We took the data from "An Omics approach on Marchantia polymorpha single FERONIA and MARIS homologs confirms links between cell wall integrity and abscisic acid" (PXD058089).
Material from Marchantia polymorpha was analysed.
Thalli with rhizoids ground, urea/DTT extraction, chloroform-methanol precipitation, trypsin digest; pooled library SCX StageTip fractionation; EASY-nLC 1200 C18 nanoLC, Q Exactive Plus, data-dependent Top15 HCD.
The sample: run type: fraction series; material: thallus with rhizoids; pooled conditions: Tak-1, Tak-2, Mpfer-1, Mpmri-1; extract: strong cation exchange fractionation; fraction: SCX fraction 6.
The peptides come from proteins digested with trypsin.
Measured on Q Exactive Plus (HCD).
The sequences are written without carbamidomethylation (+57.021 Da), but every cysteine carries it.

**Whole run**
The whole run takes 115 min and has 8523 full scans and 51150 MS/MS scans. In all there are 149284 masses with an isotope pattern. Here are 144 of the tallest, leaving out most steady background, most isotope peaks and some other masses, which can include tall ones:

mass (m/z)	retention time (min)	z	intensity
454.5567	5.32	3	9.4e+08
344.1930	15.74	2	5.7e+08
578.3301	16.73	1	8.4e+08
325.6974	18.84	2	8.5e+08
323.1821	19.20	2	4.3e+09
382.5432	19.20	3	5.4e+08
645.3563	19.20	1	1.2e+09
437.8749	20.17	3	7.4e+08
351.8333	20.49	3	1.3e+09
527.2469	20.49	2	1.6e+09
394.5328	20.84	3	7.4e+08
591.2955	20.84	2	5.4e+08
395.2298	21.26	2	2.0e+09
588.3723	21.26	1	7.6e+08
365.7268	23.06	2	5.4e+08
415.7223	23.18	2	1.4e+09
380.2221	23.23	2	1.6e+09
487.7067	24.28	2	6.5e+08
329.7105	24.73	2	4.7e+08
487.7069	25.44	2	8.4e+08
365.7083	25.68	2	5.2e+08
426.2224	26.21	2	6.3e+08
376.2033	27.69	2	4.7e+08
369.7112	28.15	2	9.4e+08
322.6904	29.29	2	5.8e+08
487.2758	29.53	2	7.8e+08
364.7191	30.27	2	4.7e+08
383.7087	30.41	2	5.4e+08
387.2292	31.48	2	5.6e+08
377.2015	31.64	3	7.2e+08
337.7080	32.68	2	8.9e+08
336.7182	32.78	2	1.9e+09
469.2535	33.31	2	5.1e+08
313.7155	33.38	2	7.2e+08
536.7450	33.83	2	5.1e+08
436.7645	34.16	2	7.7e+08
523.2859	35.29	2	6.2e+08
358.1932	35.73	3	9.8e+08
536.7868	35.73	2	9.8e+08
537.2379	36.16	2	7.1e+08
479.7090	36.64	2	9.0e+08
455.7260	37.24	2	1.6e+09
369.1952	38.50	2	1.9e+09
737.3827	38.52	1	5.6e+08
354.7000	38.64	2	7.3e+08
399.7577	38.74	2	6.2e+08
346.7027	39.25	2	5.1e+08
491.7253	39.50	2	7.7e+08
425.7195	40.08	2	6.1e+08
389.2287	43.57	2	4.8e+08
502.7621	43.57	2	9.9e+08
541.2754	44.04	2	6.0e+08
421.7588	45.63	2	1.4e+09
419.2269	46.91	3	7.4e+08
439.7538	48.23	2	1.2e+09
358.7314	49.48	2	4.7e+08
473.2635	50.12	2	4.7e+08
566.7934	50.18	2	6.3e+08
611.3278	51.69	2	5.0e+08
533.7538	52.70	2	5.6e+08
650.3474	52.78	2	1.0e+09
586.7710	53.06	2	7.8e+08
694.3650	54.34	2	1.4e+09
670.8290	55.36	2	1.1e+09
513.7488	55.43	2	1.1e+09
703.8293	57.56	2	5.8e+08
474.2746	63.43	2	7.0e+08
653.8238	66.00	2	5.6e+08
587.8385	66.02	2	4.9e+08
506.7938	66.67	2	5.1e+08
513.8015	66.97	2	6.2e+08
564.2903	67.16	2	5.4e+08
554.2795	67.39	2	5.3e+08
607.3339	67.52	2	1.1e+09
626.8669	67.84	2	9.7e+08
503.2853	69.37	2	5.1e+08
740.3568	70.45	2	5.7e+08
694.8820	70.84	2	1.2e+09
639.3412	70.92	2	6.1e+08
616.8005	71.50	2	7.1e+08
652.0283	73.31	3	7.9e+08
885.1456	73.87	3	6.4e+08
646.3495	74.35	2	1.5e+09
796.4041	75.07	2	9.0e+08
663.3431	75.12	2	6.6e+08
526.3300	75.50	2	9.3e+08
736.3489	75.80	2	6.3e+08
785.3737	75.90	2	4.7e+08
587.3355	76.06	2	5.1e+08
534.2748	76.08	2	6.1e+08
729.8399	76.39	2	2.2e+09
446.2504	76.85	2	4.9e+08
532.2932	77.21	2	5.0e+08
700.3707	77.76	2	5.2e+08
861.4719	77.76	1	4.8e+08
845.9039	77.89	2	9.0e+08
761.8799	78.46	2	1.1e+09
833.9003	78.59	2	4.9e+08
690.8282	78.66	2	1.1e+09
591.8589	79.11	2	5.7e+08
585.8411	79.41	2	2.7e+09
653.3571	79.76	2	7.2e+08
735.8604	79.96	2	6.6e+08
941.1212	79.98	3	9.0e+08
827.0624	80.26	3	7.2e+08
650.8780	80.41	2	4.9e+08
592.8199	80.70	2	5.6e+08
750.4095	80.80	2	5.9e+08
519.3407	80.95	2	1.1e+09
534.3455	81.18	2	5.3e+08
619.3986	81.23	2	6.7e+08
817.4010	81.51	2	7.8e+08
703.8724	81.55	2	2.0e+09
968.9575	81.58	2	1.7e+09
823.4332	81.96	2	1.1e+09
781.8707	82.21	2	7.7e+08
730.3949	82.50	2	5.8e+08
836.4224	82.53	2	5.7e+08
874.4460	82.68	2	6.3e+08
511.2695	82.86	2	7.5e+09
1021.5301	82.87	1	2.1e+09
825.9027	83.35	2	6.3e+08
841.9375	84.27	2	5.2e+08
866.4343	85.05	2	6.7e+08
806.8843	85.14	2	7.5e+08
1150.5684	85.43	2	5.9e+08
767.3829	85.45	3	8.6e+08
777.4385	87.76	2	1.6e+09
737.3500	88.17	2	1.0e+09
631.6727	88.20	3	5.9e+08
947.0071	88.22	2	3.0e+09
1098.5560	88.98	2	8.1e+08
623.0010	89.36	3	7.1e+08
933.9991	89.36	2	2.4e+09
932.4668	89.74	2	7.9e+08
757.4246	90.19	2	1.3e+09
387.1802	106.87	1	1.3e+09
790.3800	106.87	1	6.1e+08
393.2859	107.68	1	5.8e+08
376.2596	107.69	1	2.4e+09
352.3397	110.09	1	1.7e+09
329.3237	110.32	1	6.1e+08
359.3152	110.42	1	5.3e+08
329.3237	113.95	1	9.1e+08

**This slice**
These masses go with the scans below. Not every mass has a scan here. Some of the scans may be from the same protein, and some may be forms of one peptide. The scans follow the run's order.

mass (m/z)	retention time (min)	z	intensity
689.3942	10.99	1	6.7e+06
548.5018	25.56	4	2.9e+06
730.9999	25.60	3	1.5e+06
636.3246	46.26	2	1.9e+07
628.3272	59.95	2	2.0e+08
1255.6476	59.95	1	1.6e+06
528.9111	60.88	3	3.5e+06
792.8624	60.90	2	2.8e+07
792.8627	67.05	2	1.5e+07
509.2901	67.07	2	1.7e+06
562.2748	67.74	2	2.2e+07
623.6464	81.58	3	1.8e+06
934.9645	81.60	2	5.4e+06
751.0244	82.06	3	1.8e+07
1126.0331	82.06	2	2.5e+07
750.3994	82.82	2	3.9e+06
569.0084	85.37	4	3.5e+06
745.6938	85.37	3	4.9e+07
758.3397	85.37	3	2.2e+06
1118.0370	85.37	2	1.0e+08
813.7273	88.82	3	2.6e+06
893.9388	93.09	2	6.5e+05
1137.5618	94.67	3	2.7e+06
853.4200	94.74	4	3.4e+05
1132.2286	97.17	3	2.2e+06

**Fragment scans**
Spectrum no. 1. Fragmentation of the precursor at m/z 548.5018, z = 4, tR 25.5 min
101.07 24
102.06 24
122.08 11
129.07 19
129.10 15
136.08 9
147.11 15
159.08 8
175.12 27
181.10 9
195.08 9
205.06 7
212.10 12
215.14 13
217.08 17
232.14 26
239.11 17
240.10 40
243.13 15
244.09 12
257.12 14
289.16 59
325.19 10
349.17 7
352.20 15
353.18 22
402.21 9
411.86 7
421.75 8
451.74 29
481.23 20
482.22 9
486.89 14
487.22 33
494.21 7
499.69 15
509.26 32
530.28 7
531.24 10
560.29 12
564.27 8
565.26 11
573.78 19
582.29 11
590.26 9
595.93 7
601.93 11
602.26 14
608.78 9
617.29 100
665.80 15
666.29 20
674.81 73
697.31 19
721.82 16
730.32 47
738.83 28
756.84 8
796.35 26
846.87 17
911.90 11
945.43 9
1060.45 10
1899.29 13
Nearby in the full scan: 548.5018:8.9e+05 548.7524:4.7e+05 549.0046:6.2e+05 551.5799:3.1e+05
Proposed peptides:
1. QQIETDQDSEDVKDRDNR [0.99]
Source protein: tRNA (adenine(58)-N(1))-methyltransferase non-catalytic subunit TRM6 (AXG93_4492s1180, A0A176W5C0)
Fragment ions: y10++ 617.29, y11++ 674.81, y2 289.16, y12-NH3++ 730.32, b2-NH3 240.10, y8++ 509.26, y7++ 451.74, y12++ 738.83, y1 175.12, y13++ 796.35, immonium E 102.06, a1 101.07, b3-NH3 353.18, y11-NH3++ 666.29, b4-H2O 481.23, y9++ 573.78, b6-H2O 697.31, b2-H2O 239.11, y14++ 846.87, internal TD 217.08, y11-H2O++ 665.80, b3-H2O 352.20, internal IE 243.13, b2 257.12, internal IE-CO 215.14, y4 560.29, internal DQ 244.09, b5-H2O 582.29, y9-NH3++ 565.26, y13+++ 531.24, y10-NH3++ 608.78, y6++ 402.21, b4-NH3 482.22, y10+++ 411.86

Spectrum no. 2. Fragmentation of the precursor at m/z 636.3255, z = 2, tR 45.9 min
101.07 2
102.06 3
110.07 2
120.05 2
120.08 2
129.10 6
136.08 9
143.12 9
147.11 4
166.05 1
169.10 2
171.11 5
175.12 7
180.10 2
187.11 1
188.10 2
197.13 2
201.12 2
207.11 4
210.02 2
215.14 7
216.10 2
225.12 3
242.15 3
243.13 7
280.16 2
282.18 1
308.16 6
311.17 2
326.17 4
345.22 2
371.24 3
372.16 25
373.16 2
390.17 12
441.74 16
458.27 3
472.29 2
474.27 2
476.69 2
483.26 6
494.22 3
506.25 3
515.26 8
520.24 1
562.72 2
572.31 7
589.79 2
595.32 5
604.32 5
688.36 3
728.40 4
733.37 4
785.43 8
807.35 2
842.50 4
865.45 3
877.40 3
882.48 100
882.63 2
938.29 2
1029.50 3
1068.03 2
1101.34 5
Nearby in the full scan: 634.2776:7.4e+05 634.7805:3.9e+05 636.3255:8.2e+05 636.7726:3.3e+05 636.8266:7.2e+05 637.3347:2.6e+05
Proposed peptides:
1. ELM(ox)PGGVNSPVR [0.99]
Source protein: glutamate-1-semialdehyde 2,1-aminomutase (MARPO_0094s0038, A0A2R6WG96)
Fragment ions: y9 882.48, b3-H2O 372.16, y9++ 441.74, b3 390.17, y8 785.43, y10++ 515.26, y5 572.31, a2 215.14, b2 243.13, y1 175.12, y10-CH4SO++ 483.26, prec-CH4SO++ 604.32, b3-CH4SO 326.17, y7 728.40, y10 1029.50, a1 102.06, y4 458.27, y3 371.24, b2-H2O 225.12, y9-NH3 865.45, y10-H2O++ 506.25, internal PGGV 311.17, internal PV 197.13

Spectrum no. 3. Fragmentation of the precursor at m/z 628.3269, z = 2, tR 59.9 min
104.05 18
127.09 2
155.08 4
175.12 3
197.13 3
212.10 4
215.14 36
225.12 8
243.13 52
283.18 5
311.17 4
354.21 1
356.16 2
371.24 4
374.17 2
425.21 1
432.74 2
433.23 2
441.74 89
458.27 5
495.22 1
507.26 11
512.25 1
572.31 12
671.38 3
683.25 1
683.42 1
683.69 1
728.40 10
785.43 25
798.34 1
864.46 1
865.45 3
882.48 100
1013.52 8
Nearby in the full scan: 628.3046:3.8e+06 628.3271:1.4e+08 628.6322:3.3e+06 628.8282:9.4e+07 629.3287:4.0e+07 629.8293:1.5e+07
Compared with scan 2, this peptide measures about 16.00 Da lighter. Recurring here: that scan's y1, y3, y4, y5, y7, y8, y9 and y9++. Moved by the same mass, divided by the ion's charge: that scan's b3 to 374.17, y10 to 1013.52, y10++ to 507.26.
Proposed peptides:
1. ELMPGGVNSPVR [0.99]
Source protein: glutamate-1-semialdehyde 2,1-aminomutase (MARPO_0094s0038, A0A2R6WG96)
Fragment ions: y9 882.48, y9++ 441.74, b2 243.13, a2 215.14, y8 785.43, immonium M 104.05, y5 572.31, y10++ 507.26, y7 728.40, b2-H2O 225.12, y10 1013.52, y4 458.27, internal PG 155.08, y3 371.24, internal PGGV 311.17, internal PGG 212.10, y1 175.12, internal PV 197.13, y9-NH3 865.45, y6 671.38, y9-H2O++ 432.74, b3-H2O 356.16, y9-NH3++ 433.23, b3 374.17, internal PG-CO 127.09, y3-NH3 354.21, y9-H2O 864.46, internal PGGVN 425.21

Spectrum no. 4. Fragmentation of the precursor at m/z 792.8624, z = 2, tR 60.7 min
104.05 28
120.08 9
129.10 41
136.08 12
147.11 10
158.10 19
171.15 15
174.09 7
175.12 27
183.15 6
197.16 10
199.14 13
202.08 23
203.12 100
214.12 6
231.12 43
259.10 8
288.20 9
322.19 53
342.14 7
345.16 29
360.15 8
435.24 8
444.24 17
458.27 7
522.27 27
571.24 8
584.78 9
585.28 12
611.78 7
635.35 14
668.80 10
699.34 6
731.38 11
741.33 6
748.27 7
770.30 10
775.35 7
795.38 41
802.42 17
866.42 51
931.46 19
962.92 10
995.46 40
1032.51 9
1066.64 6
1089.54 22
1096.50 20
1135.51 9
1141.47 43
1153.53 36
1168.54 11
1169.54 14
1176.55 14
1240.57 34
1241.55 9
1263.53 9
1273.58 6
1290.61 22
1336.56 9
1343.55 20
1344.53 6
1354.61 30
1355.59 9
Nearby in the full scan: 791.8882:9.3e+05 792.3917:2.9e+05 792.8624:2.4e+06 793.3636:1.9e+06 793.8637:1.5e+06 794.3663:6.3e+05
Proposed peptides:
1. MVNSGTEACLSM(ox)LR [0.99]
Source protein: glutamate-1-semialdehyde 2,1-aminomutase (MARPO_0094s0038, A0A2R6WG96)
Fragment ions: a2 203.12, y7 866.42, b2 231.12, y6 795.38, y8 995.46, y10 1153.53, y11 1240.57, y12 1354.61, b3 345.16, immonium M 104.05, y1 175.12, y4 522.27, internal NS 202.08, y10-CH4SO 1089.54, y12-CH4SO 1290.61, y9 1096.50, y8-CH4SO 931.46, y7-CH4SO 802.42, y5 635.35, y6-CH4SO 731.38, y12-H2O++ 668.80, y9-CH4SO 1032.51, y2 288.20, y10-H2O 1135.51, y3 435.24, internal NSGT 360.15, internal NSG 259.10, internal NS-CO 174.09, y4-CH4SO 458.27, y11-H2O++ 611.78, internal VN 214.12

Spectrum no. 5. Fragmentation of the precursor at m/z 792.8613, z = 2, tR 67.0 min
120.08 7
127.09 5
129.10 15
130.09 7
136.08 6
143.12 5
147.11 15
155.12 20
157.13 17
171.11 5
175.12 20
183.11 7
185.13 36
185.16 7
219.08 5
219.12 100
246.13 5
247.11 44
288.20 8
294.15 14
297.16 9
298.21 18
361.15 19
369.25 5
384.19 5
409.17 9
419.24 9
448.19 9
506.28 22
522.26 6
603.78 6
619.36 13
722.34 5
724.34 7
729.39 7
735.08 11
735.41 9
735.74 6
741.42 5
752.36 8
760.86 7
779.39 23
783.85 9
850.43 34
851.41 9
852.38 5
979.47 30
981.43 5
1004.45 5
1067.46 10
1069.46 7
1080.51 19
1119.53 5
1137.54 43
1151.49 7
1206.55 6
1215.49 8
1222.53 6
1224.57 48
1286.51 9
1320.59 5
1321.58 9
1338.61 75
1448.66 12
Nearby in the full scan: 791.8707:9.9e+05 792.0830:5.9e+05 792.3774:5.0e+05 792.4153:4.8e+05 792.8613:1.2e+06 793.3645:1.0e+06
Proposed peptides:
1. M(ox)VNSGTEACLSMLR [0.99]
Source protein: glutamate-1-semialdehyde 2,1-aminomutase (MARPO_0094s0038, A0A2R6WG96)
Fragment ions: a2 219.12, y12 1338.61, y11 1224.57, b2 247.11, y10 1137.54, y7 850.43, y8 979.47, y6 779.39, y4 506.28, y1 175.12, y9 1080.51, b3 361.15, y5 619.36, y12-NH3 1321.58, b3-CH4SO 297.16, prec-H2O++ 783.85, y3 419.24, b4 448.19, y2 288.20, b2-CH4SO 183.11, prec-CH4SO++ 760.86, y11-H2O 1206.55, y11-H2O++ 603.78, y12-H2O 1320.59, y10-H2O 1119.53, internal SM 219.08, b4-CH4SO 384.19

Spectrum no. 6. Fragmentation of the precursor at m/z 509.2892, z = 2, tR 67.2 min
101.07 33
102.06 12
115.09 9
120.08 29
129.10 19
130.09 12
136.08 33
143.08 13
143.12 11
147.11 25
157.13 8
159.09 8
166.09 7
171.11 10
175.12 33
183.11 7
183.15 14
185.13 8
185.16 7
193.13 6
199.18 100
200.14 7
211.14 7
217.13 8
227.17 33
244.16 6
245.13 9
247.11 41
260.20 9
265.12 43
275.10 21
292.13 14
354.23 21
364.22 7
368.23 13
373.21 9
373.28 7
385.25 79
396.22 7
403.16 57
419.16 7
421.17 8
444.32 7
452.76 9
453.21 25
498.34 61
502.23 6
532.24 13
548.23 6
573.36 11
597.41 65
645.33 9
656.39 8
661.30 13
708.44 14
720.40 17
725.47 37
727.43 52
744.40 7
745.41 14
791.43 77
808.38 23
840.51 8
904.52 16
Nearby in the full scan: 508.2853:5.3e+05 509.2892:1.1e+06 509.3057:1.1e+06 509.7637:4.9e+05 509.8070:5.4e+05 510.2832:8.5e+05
Proposed peptides:
1. EYQVLPLR [0.99]
Source protein: tRNA (adenine(58)-N(1))-methyltransferase non-catalytic subunit TRM6 (AXG93_4492s1180, A0A176W5C0)
Fragment ions: y3 385.25, y5 597.41, y4 498.34, b3-H2O 403.16, a2 265.12, y6 725.47, immonium Y 136.08, y1 175.12, immonium Q 101.07, b2-H2O 275.10, y6-NH3 708.44, y3-NH3 368.23, a1 102.06, b3 421.17, b4-H2O 502.23

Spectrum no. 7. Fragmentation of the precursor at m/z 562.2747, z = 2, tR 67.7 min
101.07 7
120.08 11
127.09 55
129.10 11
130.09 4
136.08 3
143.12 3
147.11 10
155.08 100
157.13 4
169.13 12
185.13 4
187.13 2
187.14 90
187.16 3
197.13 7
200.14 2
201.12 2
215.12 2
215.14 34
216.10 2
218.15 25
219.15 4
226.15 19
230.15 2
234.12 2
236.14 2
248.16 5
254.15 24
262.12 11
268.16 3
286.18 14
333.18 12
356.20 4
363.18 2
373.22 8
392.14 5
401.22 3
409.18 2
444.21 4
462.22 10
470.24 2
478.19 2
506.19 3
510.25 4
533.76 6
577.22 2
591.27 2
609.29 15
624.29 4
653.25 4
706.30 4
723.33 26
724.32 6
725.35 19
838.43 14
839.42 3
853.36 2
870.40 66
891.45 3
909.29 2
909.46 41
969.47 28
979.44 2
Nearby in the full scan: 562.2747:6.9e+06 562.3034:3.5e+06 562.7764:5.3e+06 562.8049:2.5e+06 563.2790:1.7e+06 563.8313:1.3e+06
Proposed peptides:
1. GPVFNFEDAK [0.99]
Source protein: glutamate-1-semialdehyde 2,1-aminomutase (MARPO_0094s0038, A0A2R6WG96)
Fragment ions: b2 155.08, y7 870.40, a2 127.09, y8 969.47, y6 723.33, y2 218.15, b3 254.15, a3 226.15, y5 609.29, internal PV-CO 169.13, y3 333.18, internal FN 262.12, y1-H2O 129.10, immonium F 120.08, y1 147.11, y4 462.22, a4 373.22, internal PV 197.13, y9++ 533.76, internal FED 392.14, y1-NH3 130.09, y4-H2O 444.21, y6-NH3 706.30, internal NFED 506.19, b4 401.22, internal FNF 409.18, internal FN-CO 234.12, y5-H2O 591.27, y7-NH3 853.36, y2-H2O 200.14, y2-NH3 201.12, b3-H2O 236.14
Probably co-isolated: TLALTNFDTK/2 at m/z 562.30, with b2 215.14, y2 248.16, b3 286.18, y4 510.25, y5 624.29, y6 725.35, y7 838.43, y8 909.46

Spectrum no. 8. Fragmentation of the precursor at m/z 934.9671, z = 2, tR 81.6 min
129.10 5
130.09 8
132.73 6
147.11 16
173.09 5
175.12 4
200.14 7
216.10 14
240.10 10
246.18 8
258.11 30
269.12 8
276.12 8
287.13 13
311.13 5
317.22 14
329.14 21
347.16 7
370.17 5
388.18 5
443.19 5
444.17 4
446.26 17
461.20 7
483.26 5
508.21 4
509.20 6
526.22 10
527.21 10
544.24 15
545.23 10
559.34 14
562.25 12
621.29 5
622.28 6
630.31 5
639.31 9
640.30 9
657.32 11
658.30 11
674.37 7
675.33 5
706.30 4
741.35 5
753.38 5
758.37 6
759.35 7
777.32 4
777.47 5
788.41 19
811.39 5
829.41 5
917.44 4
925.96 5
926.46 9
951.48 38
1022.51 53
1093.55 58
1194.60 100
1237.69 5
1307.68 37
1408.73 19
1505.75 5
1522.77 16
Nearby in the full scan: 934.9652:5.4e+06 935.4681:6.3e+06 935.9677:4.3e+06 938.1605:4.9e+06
Proposed peptides:
1. SSTANTLTAAYNDIEAVK [0.99]
Source protein: glutamate-1-semialdehyde 2,1-aminomutase (MARPO_0094s0038, A0A2R6WG96)
Fragment ions: y11 1194.60, y10 1093.55, y9 1022.51, y8 951.48, y12 1307.68, b3-H2O 258.11, b4-H2O 329.14, y7 788.41, y13 1408.73, y4 446.26, y1 147.11, y14 1522.77, b6-H2O 544.24, internal NT 216.10, y5 559.34, y3 317.22, internal TAN 287.13, b6 562.25, b7-H2O 657.32, b7-NH3 658.30, prec-H2O++ 13C 926.46, b3 276.12, internal TAN-H2O 269.12, y1-NH3 130.09, y2 246.18, b4 347.16, b8-NH3 759.35, b5 461.20, y6 674.37, b8-H2O 758.37, prec-H2O++ 925.96, b7 675.33, b9-H2O 829.41, b5-H2O 443.19, internal TANT 388.18, y14-NH3 1505.75, internal TA 173.09, y14-NH3++ 753.38, y1-H2O 129.10, b5-NH3 444.17

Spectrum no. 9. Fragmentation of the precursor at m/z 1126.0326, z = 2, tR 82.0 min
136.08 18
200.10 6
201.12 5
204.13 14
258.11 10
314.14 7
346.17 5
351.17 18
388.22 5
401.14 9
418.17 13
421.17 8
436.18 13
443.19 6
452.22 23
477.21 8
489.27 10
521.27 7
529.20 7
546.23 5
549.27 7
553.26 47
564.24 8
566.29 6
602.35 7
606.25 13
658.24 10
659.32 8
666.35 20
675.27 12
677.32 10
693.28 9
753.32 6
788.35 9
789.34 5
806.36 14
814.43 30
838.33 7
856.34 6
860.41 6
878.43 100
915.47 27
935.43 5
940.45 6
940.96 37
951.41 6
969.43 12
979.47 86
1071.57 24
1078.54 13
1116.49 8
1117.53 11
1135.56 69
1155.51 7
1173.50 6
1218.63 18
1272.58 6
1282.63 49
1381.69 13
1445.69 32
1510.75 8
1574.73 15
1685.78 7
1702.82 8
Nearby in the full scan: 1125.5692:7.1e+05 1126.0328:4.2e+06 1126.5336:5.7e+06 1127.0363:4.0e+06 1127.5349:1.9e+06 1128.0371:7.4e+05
Proposed peptides:
1. ISYGGAQEYFGVTPDITTM(ox)GK [0.99]
Source protein: glutamate-1-semialdehyde 2,1-aminomutase (MARPO_0094s0038, A0A2R6WG96)
Fragment ions: y8 878.43, y9 979.47, y11 1135.56, y12 1282.63, y5 553.26, y13 1445.69, y8-CH4SO 814.43, y9-CH4SO 915.47, y11-CH4SO 1071.57, y4 452.22, y6 666.35, y12-CH4SO 1218.63, immonium Y 136.08, y3 351.17, y14 1574.73, b8 806.36, y2 204.13, y13-CH4SO 1381.69, y10 1078.54, b9 969.43, y5-CH4SO 489.27, internal QE 258.11, b7 677.32, b8-H2O 788.35, y14-CH4SO 1510.75, b10 1116.49, b7-H2O 659.32, internal GGAQ 314.14, b6 549.27, y15-NH3 1685.78, a6 521.27, y6-CH4SO 602.35, b11-H2O 1155.51, b12 1272.58, internal AQ 200.10, y8-H2O 860.41, b9-H2O 951.41, b2 201.12, y18-H2O++ 935.43, y4-CH4SO 388.22, b3-H2O 346.17, b8-NH3 789.34

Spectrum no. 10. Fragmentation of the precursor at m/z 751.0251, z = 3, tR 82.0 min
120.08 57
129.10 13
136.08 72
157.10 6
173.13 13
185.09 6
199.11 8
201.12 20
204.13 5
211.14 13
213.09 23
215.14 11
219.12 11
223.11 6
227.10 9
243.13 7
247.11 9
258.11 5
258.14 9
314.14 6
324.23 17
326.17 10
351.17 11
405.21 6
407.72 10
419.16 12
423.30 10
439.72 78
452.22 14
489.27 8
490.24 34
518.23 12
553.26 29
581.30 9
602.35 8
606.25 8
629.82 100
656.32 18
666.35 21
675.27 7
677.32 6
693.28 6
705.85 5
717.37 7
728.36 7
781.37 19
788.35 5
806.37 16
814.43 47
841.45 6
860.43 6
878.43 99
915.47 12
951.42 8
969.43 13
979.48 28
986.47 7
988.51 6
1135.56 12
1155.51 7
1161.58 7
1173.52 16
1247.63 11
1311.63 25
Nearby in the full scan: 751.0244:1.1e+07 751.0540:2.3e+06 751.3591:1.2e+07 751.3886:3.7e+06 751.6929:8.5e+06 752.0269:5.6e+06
The same neutral mass as scan 9, in a different charge state and at about the same time. Recurring here: scan 9's y2, y3, y4, y5, y6, y8, y9 and y11.
Proposed peptides:
1. ISYGGAQEYFGVTPDITTM(ox)GK [0.99]
Source protein: glutamate-1-semialdehyde 2,1-aminomutase (MARPO_0094s0038, A0A2R6WG96)
Fragment ions: y8 878.43, y8++ 439.72, immonium Y 136.08, immonium F 120.08, y8-CH4SO 814.43, y9++ 490.24, y5 553.26, y9 979.48, internal PD 213.09, y6 666.35, b2 201.12, y7 781.37, b11 1173.52, b8 806.37, y4 452.22, y1-H2O 129.10, b9 969.43, a2 173.13, y9-CH4SO 915.47, y11 1135.56, y3 351.17, internal IT 215.14, internal PDI 326.17, y8-CH4SO++ 407.72, internal GVT 258.14, y5-CH4SO 489.27, internal TP 199.11, b9-H2O 951.42, y6-CH4SO 602.35, b11-H2O 1155.51, y7-CH4SO 717.37, internal PD-CO 185.09, internal GV 157.10, internal TPD 314.14, internal FGVT 405.21, b7 677.32, y2 204.13, b8-H2O 788.35, internal QE 258.11

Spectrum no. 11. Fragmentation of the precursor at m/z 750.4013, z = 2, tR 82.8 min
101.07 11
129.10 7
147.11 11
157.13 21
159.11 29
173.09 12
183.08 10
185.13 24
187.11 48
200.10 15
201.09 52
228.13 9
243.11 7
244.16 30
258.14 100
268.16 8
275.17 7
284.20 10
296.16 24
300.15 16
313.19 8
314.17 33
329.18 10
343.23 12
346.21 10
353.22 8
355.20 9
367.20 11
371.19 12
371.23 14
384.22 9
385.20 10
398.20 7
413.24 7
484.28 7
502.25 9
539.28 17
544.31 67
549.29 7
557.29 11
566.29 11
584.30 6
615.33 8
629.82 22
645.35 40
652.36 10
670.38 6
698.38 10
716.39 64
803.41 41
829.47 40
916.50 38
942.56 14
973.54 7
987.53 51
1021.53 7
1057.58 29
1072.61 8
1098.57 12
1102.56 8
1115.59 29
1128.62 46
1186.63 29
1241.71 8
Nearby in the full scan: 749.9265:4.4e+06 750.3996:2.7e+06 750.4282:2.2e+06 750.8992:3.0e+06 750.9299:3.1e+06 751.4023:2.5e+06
Proposed peptides:
1. EALAQALSTLEEPK [0.99]
Source protein: tRNA (adenine(58)-N(1))-methyltransferase non-catalytic subunit TRM6 (AXG93_4492s1180, A0A176W5C0)
Fragment ions: b2 201.09, y9 987.53, y7 803.41, y8 916.50, b3 314.17, y2 244.16, y11 1186.63, y10 1115.59, internal AL 185.13, b3-H2O 296.16, internal AL-CO 157.13, internal AQ 200.10, a2 173.09, y10-NH3 1098.57, b4-H2O 367.20, immonium Q 101.07, y1 147.11, b6-H2O 566.29, b2-H2O 183.08, b4 385.20, y3-H2O 355.20, y4 502.25, internal ALAQ 384.22, internal LAQ 313.19, y5 615.33, y10-H2O++ 549.29, y1-H2O 129.10, b6 584.30

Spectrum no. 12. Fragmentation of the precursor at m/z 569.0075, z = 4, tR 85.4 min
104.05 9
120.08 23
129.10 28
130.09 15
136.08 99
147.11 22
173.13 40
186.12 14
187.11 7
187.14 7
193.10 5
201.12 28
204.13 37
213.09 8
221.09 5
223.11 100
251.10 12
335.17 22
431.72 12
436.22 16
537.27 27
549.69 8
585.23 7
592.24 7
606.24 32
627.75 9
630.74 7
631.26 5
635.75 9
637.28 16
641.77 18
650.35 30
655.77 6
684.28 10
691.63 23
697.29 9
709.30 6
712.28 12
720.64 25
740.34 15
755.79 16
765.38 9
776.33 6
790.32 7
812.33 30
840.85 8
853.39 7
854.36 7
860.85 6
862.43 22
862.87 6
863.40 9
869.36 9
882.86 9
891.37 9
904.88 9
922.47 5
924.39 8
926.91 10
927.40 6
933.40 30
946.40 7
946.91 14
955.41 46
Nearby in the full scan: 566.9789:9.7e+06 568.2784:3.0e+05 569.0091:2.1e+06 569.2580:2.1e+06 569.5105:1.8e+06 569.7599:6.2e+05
Proposed peptides:
1. ISYGGAQEYFGVTPDITTMGK plus a calcium ion in place of two protons (+37.947 Da), site not determined [0.90]
Source protein: glutamate-1-semialdehyde 2,1-aminomutase (MARPO_0094s0038, A0A2R6WG96)
Fragment ions: internal SY-CO 223.11, immonium Y 136.08, y18++ 955.41, a2 173.13, y2 204.13, y6 650.35, y1-H2O 129.10, b2 201.12, y5 537.27, immonium F 120.08, y3 335.17, y8 862.43, y1 147.11, y4 436.22, y1-NH3 130.09, y18-NH3++ 946.91, y2-H2O 186.12, y8++ 431.72, internal SY 251.10, y17++ 926.91, y7 765.38, immonium M 104.05, internal PD 213.09, y14-NH3++ 790.32, y18-H2O++ 946.40, y2-NH3 187.11, y15-NH3++ 854.36, y15++ 862.87, internal YG 221.09, internal YG-CO 193.10

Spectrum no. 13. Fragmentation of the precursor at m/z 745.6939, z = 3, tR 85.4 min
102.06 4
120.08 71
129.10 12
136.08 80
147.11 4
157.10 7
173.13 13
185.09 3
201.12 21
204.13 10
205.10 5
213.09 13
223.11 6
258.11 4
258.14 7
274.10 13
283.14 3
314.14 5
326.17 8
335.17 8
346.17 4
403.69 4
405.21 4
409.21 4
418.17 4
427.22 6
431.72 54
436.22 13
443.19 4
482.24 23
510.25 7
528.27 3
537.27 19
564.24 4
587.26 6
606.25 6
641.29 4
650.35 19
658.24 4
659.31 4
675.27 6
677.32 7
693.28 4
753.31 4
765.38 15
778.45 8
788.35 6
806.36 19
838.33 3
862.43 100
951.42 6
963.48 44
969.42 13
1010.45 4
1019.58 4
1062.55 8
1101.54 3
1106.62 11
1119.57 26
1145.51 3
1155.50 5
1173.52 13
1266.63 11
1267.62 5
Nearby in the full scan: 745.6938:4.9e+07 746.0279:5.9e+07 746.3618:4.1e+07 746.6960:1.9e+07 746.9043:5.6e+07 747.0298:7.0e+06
Relative to scan 9, this peptide measures about 15.99 Da lighter. Shared peaks include scan 9's b2, b7, b8, b9 and y2. Shifted by that mass: scan 9's y3 to 335.17, y4 to 436.22, y5 to 537.27, y6 to 650.35, y8 to 862.43.
Proposed peptides:
1. ISYGGAQEYFGVTPDITTMGK [0.99]
Source protein: glutamate-1-semialdehyde 2,1-aminomutase (MARPO_0094s0038, A0A2R6WG96)
Fragment ions: y8 862.43, immonium Y 136.08, immonium F 120.08, y8++ 431.72, y9 963.48, y11 1119.57, y9++ 482.24, b2 201.12, b8 806.36, y5 537.27, y6 650.35, y7 765.38, b11 1173.52, internal PD 213.09, b9 969.42, y4 436.22, a2 173.13, y1-H2O 129.10, y12 1266.63, y2 204.13, internal PDI 326.17, y3 335.17, y10 1062.55, b7 677.32, internal GVT 258.14, internal GV 157.10, internal TPDI 427.22, b8-H2O 788.35, b9-H2O 951.42, internal FG 205.10, b11-H2O 1155.50, immonium E 102.06, y1 147.11, internal FGVT 405.21, b3-H2O 346.17, b7-H2O 659.31, internal QE 258.11, internal PDITT 528.27, internal PD-CO 185.09

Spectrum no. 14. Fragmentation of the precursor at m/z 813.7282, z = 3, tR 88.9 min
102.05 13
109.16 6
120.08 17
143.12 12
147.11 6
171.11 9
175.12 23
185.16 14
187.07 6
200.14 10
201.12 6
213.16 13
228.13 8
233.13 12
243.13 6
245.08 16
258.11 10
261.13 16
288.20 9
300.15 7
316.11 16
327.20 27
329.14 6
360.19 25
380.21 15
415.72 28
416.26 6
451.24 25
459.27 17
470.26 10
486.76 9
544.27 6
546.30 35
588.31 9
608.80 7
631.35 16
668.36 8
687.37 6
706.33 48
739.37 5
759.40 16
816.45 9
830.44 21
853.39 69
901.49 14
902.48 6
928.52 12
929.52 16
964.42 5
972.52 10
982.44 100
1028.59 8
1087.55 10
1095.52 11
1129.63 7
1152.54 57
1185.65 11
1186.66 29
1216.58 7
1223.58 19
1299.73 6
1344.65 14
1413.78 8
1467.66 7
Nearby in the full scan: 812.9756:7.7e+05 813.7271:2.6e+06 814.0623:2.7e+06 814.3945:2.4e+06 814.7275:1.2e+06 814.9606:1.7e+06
Proposed peptides:
1. M(ox)LVTGLQAAADEAGIEFCSGNIR [0.99]
Source protein: glutamate-1-semialdehyde 2,1-aminomutase (MARPO_0094s0038, A0A2R6WG96)
Fragment ions: y8 982.44, y7 853.39, y10 1152.54, y6 706.33, y5 546.30, b3 360.19, y1 175.12, b8 830.44, y11 1223.58, immonium F 120.08, y4 459.27, internal DE 245.08, internal ADE 316.11, b7 759.40, b2 261.13, b6 631.35, internal LV-CO 185.16, b14 1344.65, b9 901.49, internal LV 213.16, immonium E 102.05, a2 233.13, internal GL-CO 143.12, y9 1095.52, b11 1087.55, internal AAD 258.11, internal NI-CO 200.14, b10 972.52, internal GL 171.11, y2 288.20, internal NI 228.13, internal GIE 300.15, b12 1216.58, internal IE 243.13, internal AAAD 329.14, internal VT 201.12, internal AD 187.07, y8-H2O 964.42

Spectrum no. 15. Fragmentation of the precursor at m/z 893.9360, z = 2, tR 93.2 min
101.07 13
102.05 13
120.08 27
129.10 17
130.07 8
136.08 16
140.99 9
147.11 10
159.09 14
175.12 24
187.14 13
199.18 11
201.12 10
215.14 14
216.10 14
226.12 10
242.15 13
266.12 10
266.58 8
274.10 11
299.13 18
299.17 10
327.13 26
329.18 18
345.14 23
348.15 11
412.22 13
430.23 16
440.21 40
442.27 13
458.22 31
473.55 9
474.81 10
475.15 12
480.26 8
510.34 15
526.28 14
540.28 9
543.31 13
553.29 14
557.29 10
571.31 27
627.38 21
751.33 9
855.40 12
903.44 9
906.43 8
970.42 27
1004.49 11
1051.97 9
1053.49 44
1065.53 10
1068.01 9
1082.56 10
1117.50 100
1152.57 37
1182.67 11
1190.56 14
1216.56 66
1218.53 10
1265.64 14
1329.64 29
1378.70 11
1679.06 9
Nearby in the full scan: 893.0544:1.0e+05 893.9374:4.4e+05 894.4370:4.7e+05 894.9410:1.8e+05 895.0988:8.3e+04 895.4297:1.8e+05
Proposed peptides:
1. ESGALLVFDEVM(ox)TGFR [0.99]
Source protein: glutamate-1-semialdehyde 2,1-aminomutase (MARPO_0094s0038, A0A2R6WG96)
Fragment ions: y9 1117.50, y10 1216.56, y9-CH4SO 1053.49, b5-H2O 440.21, y10-CH4SO 1152.57, b5 458.22, y11 1329.64, y8 970.42, b6 571.31, immonium F 120.08, b4-H2O 327.13, y1 175.12, b4 345.14, internal SGAL 329.18, a5 430.23, internal SGA 216.10, a1 102.05, a6 543.31, internal GAL 242.15, y7 855.40, b3 274.10, y4 480.26, y8-CH4SO 906.43

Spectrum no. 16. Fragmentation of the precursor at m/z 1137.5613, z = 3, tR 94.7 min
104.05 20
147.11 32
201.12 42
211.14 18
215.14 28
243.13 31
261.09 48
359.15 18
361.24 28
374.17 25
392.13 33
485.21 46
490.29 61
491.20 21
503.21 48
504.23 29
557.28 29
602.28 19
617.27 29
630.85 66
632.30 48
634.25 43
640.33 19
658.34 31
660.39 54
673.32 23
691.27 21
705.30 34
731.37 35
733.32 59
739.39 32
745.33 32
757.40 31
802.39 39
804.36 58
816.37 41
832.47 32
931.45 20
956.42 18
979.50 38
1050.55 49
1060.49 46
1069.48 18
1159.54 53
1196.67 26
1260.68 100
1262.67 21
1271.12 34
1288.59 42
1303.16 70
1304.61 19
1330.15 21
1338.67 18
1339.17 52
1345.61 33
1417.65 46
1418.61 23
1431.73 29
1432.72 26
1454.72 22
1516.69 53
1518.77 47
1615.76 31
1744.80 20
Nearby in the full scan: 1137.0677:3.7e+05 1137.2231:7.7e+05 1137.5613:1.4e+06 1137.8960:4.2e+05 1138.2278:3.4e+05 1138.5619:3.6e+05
Proposed peptides:
1. EIMEMVAPAGPMYQAGTLSGNPLAM(ox)TAGIETLK as its M+2 isotope [0.98]
Source protein: glutamate-1-semialdehyde 2,1-aminomutase (MARPO_0094s0038, A0A2R6WG96)
Fragment ions: y12 1260.68, y26++ 1303.16, y12++ 630.85, y4 490.29, b6 733.32, b7 804.36, y6 660.39, y27++ 13C 1339.17, y10 1050.55, internal ME 261.09, b4 503.21, y15 1518.77, b4-H2O 485.21, b5 634.25, internal LS 201.12, y9 979.50, internal MEM 392.13, y1 147.11, y8 832.47, b2 243.13, y14 1431.73, internal PAGPMY 617.27, y3 361.24, a2 215.14, b3 374.17, y27-NH3++ 1330.15, immonium M 104.05, internal PL 211.14, y27++ 1338.67

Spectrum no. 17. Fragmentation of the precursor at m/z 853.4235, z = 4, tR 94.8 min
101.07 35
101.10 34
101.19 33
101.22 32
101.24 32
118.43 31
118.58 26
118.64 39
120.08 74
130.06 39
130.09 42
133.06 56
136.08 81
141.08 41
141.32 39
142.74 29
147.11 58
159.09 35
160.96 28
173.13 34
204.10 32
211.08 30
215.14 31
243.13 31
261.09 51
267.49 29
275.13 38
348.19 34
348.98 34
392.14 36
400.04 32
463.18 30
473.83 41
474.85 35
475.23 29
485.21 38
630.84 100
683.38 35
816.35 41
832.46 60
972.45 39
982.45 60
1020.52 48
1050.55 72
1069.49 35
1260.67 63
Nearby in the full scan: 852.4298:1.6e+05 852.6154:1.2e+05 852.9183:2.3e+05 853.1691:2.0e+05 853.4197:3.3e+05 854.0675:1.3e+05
Proposed peptides:
1. EIMEMVAPAGPMYQAGTLSGNPLAM(ox)TAGIETLK as its M+2 isotope [0.60]
Source protein: glutamate-1-semialdehyde 2,1-aminomutase (MARPO_0094s0038, A0A2R6WG96), if the peptide is right
Fragment ions: y12++ 630.84, immonium Y 136.08, y10 1050.55, y12 1260.67, y8 832.46, y1 147.11, y1-NH3 130.09, b9 972.45, b4-H2O 485.21, immonium Q 101.07, b2 243.13, a2 215.14

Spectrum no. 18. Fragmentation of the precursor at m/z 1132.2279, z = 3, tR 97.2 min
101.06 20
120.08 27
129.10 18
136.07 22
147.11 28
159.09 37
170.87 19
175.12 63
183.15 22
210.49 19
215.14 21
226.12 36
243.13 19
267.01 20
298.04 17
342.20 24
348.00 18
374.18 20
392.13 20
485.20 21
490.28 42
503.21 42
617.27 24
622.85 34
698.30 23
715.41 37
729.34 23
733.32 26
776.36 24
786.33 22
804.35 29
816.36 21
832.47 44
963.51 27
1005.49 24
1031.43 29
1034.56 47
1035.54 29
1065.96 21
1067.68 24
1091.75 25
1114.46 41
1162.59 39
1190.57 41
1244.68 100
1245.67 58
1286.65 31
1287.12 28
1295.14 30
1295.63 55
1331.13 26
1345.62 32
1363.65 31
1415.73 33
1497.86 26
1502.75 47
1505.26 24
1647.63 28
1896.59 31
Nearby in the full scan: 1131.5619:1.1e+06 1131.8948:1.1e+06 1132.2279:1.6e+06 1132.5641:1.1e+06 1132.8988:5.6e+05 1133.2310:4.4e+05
Proposed peptides:
1. EIMEMVAPAGPMYQAGTLSGNPLAMTAGIETLK as its M+2 isotope [0.90]
Source protein: glutamate-1-semialdehyde 2,1-aminomutase (MARPO_0094s0038, A0A2R6WG96)
Fragment ions: y12 1244.68, y26++ 13C 1295.63, y10 1034.56, y15 1502.75, y8 832.47, y4 490.28, b4 503.21, internal PAG 226.12, y12++ 622.85, y14 1415.73, y26-NH3++ 1286.65, y26++ 1295.14, b7 804.35, y1 147.11, y9 963.51, b6 733.32, a7 776.36, internal PAGPMY 617.27, b7-H2O 786.33, immonium Y 136.07, b4-H2O 485.20, a2 215.14, b3 374.18, internal MEM 392.13, b2 243.13, y1-H2O 129.10

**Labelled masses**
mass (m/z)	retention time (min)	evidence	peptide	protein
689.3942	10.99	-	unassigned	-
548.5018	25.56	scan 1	QQIETDQDSEDVKDRDNR	tRNA (adenine(58)-N(1))-methyltransferase non-catalytic subunit TRM6 (A0A176W5C0)
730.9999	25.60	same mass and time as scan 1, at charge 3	QQIETDQDSEDVKDRDNR	tRNA (adenine(58)-N(1))-methyltransferase non-catalytic subunit TRM6 (A0A176W5C0)
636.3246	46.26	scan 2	ELM(ox)PGGVNSPVR	glutamate-1-semialdehyde 2,1-aminomutase (A0A2R6WG96)
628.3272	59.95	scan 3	ELMPGGVNSPVR	glutamate-1-semialdehyde 2,1-aminomutase (A0A2R6WG96)
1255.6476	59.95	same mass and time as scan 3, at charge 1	ELMPGGVNSPVR	glutamate-1-semialdehyde 2,1-aminomutase (A0A2R6WG96)
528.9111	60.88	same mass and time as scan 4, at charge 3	MVNSGTEACLSM(ox)LR	glutamate-1-semialdehyde 2,1-aminomutase (A0A2R6WG96)
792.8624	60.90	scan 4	MVNSGTEACLSM(ox)LR	glutamate-1-semialdehyde 2,1-aminomutase (A0A2R6WG96)
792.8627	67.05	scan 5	M(ox)VNSGTEACLSMLR	glutamate-1-semialdehyde 2,1-aminomutase (A0A2R6WG96)
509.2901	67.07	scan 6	EYQVLPLR	tRNA (adenine(58)-N(1))-methyltransferase non-catalytic subunit TRM6 (A0A176W5C0)
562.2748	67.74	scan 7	GPVFNFEDAK	glutamate-1-semialdehyde 2,1-aminomutase (A0A2R6WG96)
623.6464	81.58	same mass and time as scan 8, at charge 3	SSTANTLTAAYNDIEAVK	glutamate-1-semialdehyde 2,1-aminomutase (A0A2R6WG96)
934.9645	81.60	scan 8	SSTANTLTAAYNDIEAVK	glutamate-1-semialdehyde 2,1-aminomutase (A0A2R6WG96)
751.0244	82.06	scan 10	ISYGGAQEYFGVTPDITTM(ox)GK	glutamate-1-semialdehyde 2,1-aminomutase (A0A2R6WG96)
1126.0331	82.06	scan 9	ISYGGAQEYFGVTPDITTM(ox)GK	glutamate-1-semialdehyde 2,1-aminomutase (A0A2R6WG96)
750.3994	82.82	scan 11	EALAQALSTLEEPK	tRNA (adenine(58)-N(1))-methyltransferase non-catalytic subunit TRM6 (A0A176W5C0)
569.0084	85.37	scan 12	ISYGGAQEYFGVTPDITTMGK and a calcium ion in place of two protons (+37.947 Da), position not fixed by the fragments	glutamate-1-semialdehyde 2,1-aminomutase (A0A2R6WG96)
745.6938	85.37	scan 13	ISYGGAQEYFGVTPDITTMGK	glutamate-1-semialdehyde 2,1-aminomutase (A0A2R6WG96)
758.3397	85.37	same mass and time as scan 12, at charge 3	ISYGGAQEYFGVTPDITTMGK and a calcium ion in place of two protons (+37.947 Da), position not fixed by the fragments	glutamate-1-semialdehyde 2,1-aminomutase (A0A2R6WG96)
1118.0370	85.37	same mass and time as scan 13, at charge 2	ISYGGAQEYFGVTPDITTMGK	glutamate-1-semialdehyde 2,1-aminomutase (A0A2R6WG96)
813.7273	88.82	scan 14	M(ox)LVTGLQAAADEAGIEFCSGNIR	glutamate-1-semialdehyde 2,1-aminomutase (A0A2R6WG96)
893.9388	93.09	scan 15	ESGALLVFDEVM(ox)TGFR	glutamate-1-semialdehyde 2,1-aminomutase (A0A2R6WG96)
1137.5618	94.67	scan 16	EIMEMVAPAGPMYQAGTLSGNPLAM(ox)TAGIETLK as its M+2 isotope	glutamate-1-semialdehyde 2,1-aminomutase (A0A2R6WG96)
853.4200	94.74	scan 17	EIMEMVAPAGPMYQAGTLSGNPLAM(ox)TAGIETLK as its M+2 isotope (uncertain)	glutamate-1-semialdehyde 2,1-aminomutase (A0A2R6WG96), if the peptide is right
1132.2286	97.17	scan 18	EIMEMVAPAGPMYQAGTLSGNPLAMTAGIETLK as its M+2 isotope	glutamate-1-semialdehyde 2,1-aminomutase (A0A2R6WG96)

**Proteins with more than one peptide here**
- Scans 1, 6 and 11: 3 peptides of tRNA (adenine(58)-N(1))-methyltransferase non-catalytic subunit TRM6 (AXG93_4492s1180, A0A176W5C0). These scans cover residues 118-135, 325-338 and 538-545 of its 569 residues.
- Scans 2, 3, 4, 5, 7, 8, 9, 10, 12, 13, 14, 15, 16 and 18: 8 peptides of glutamate-1-semialdehyde 2,1-aminomutase (MARPO_0094s0038, A0A2R6WG96). These scans cover residues 70-81, 168-181, 228-245, 286-322, 338-370, 387-409 and 419-428 of its 482 residues. Scan 17 may belong here too.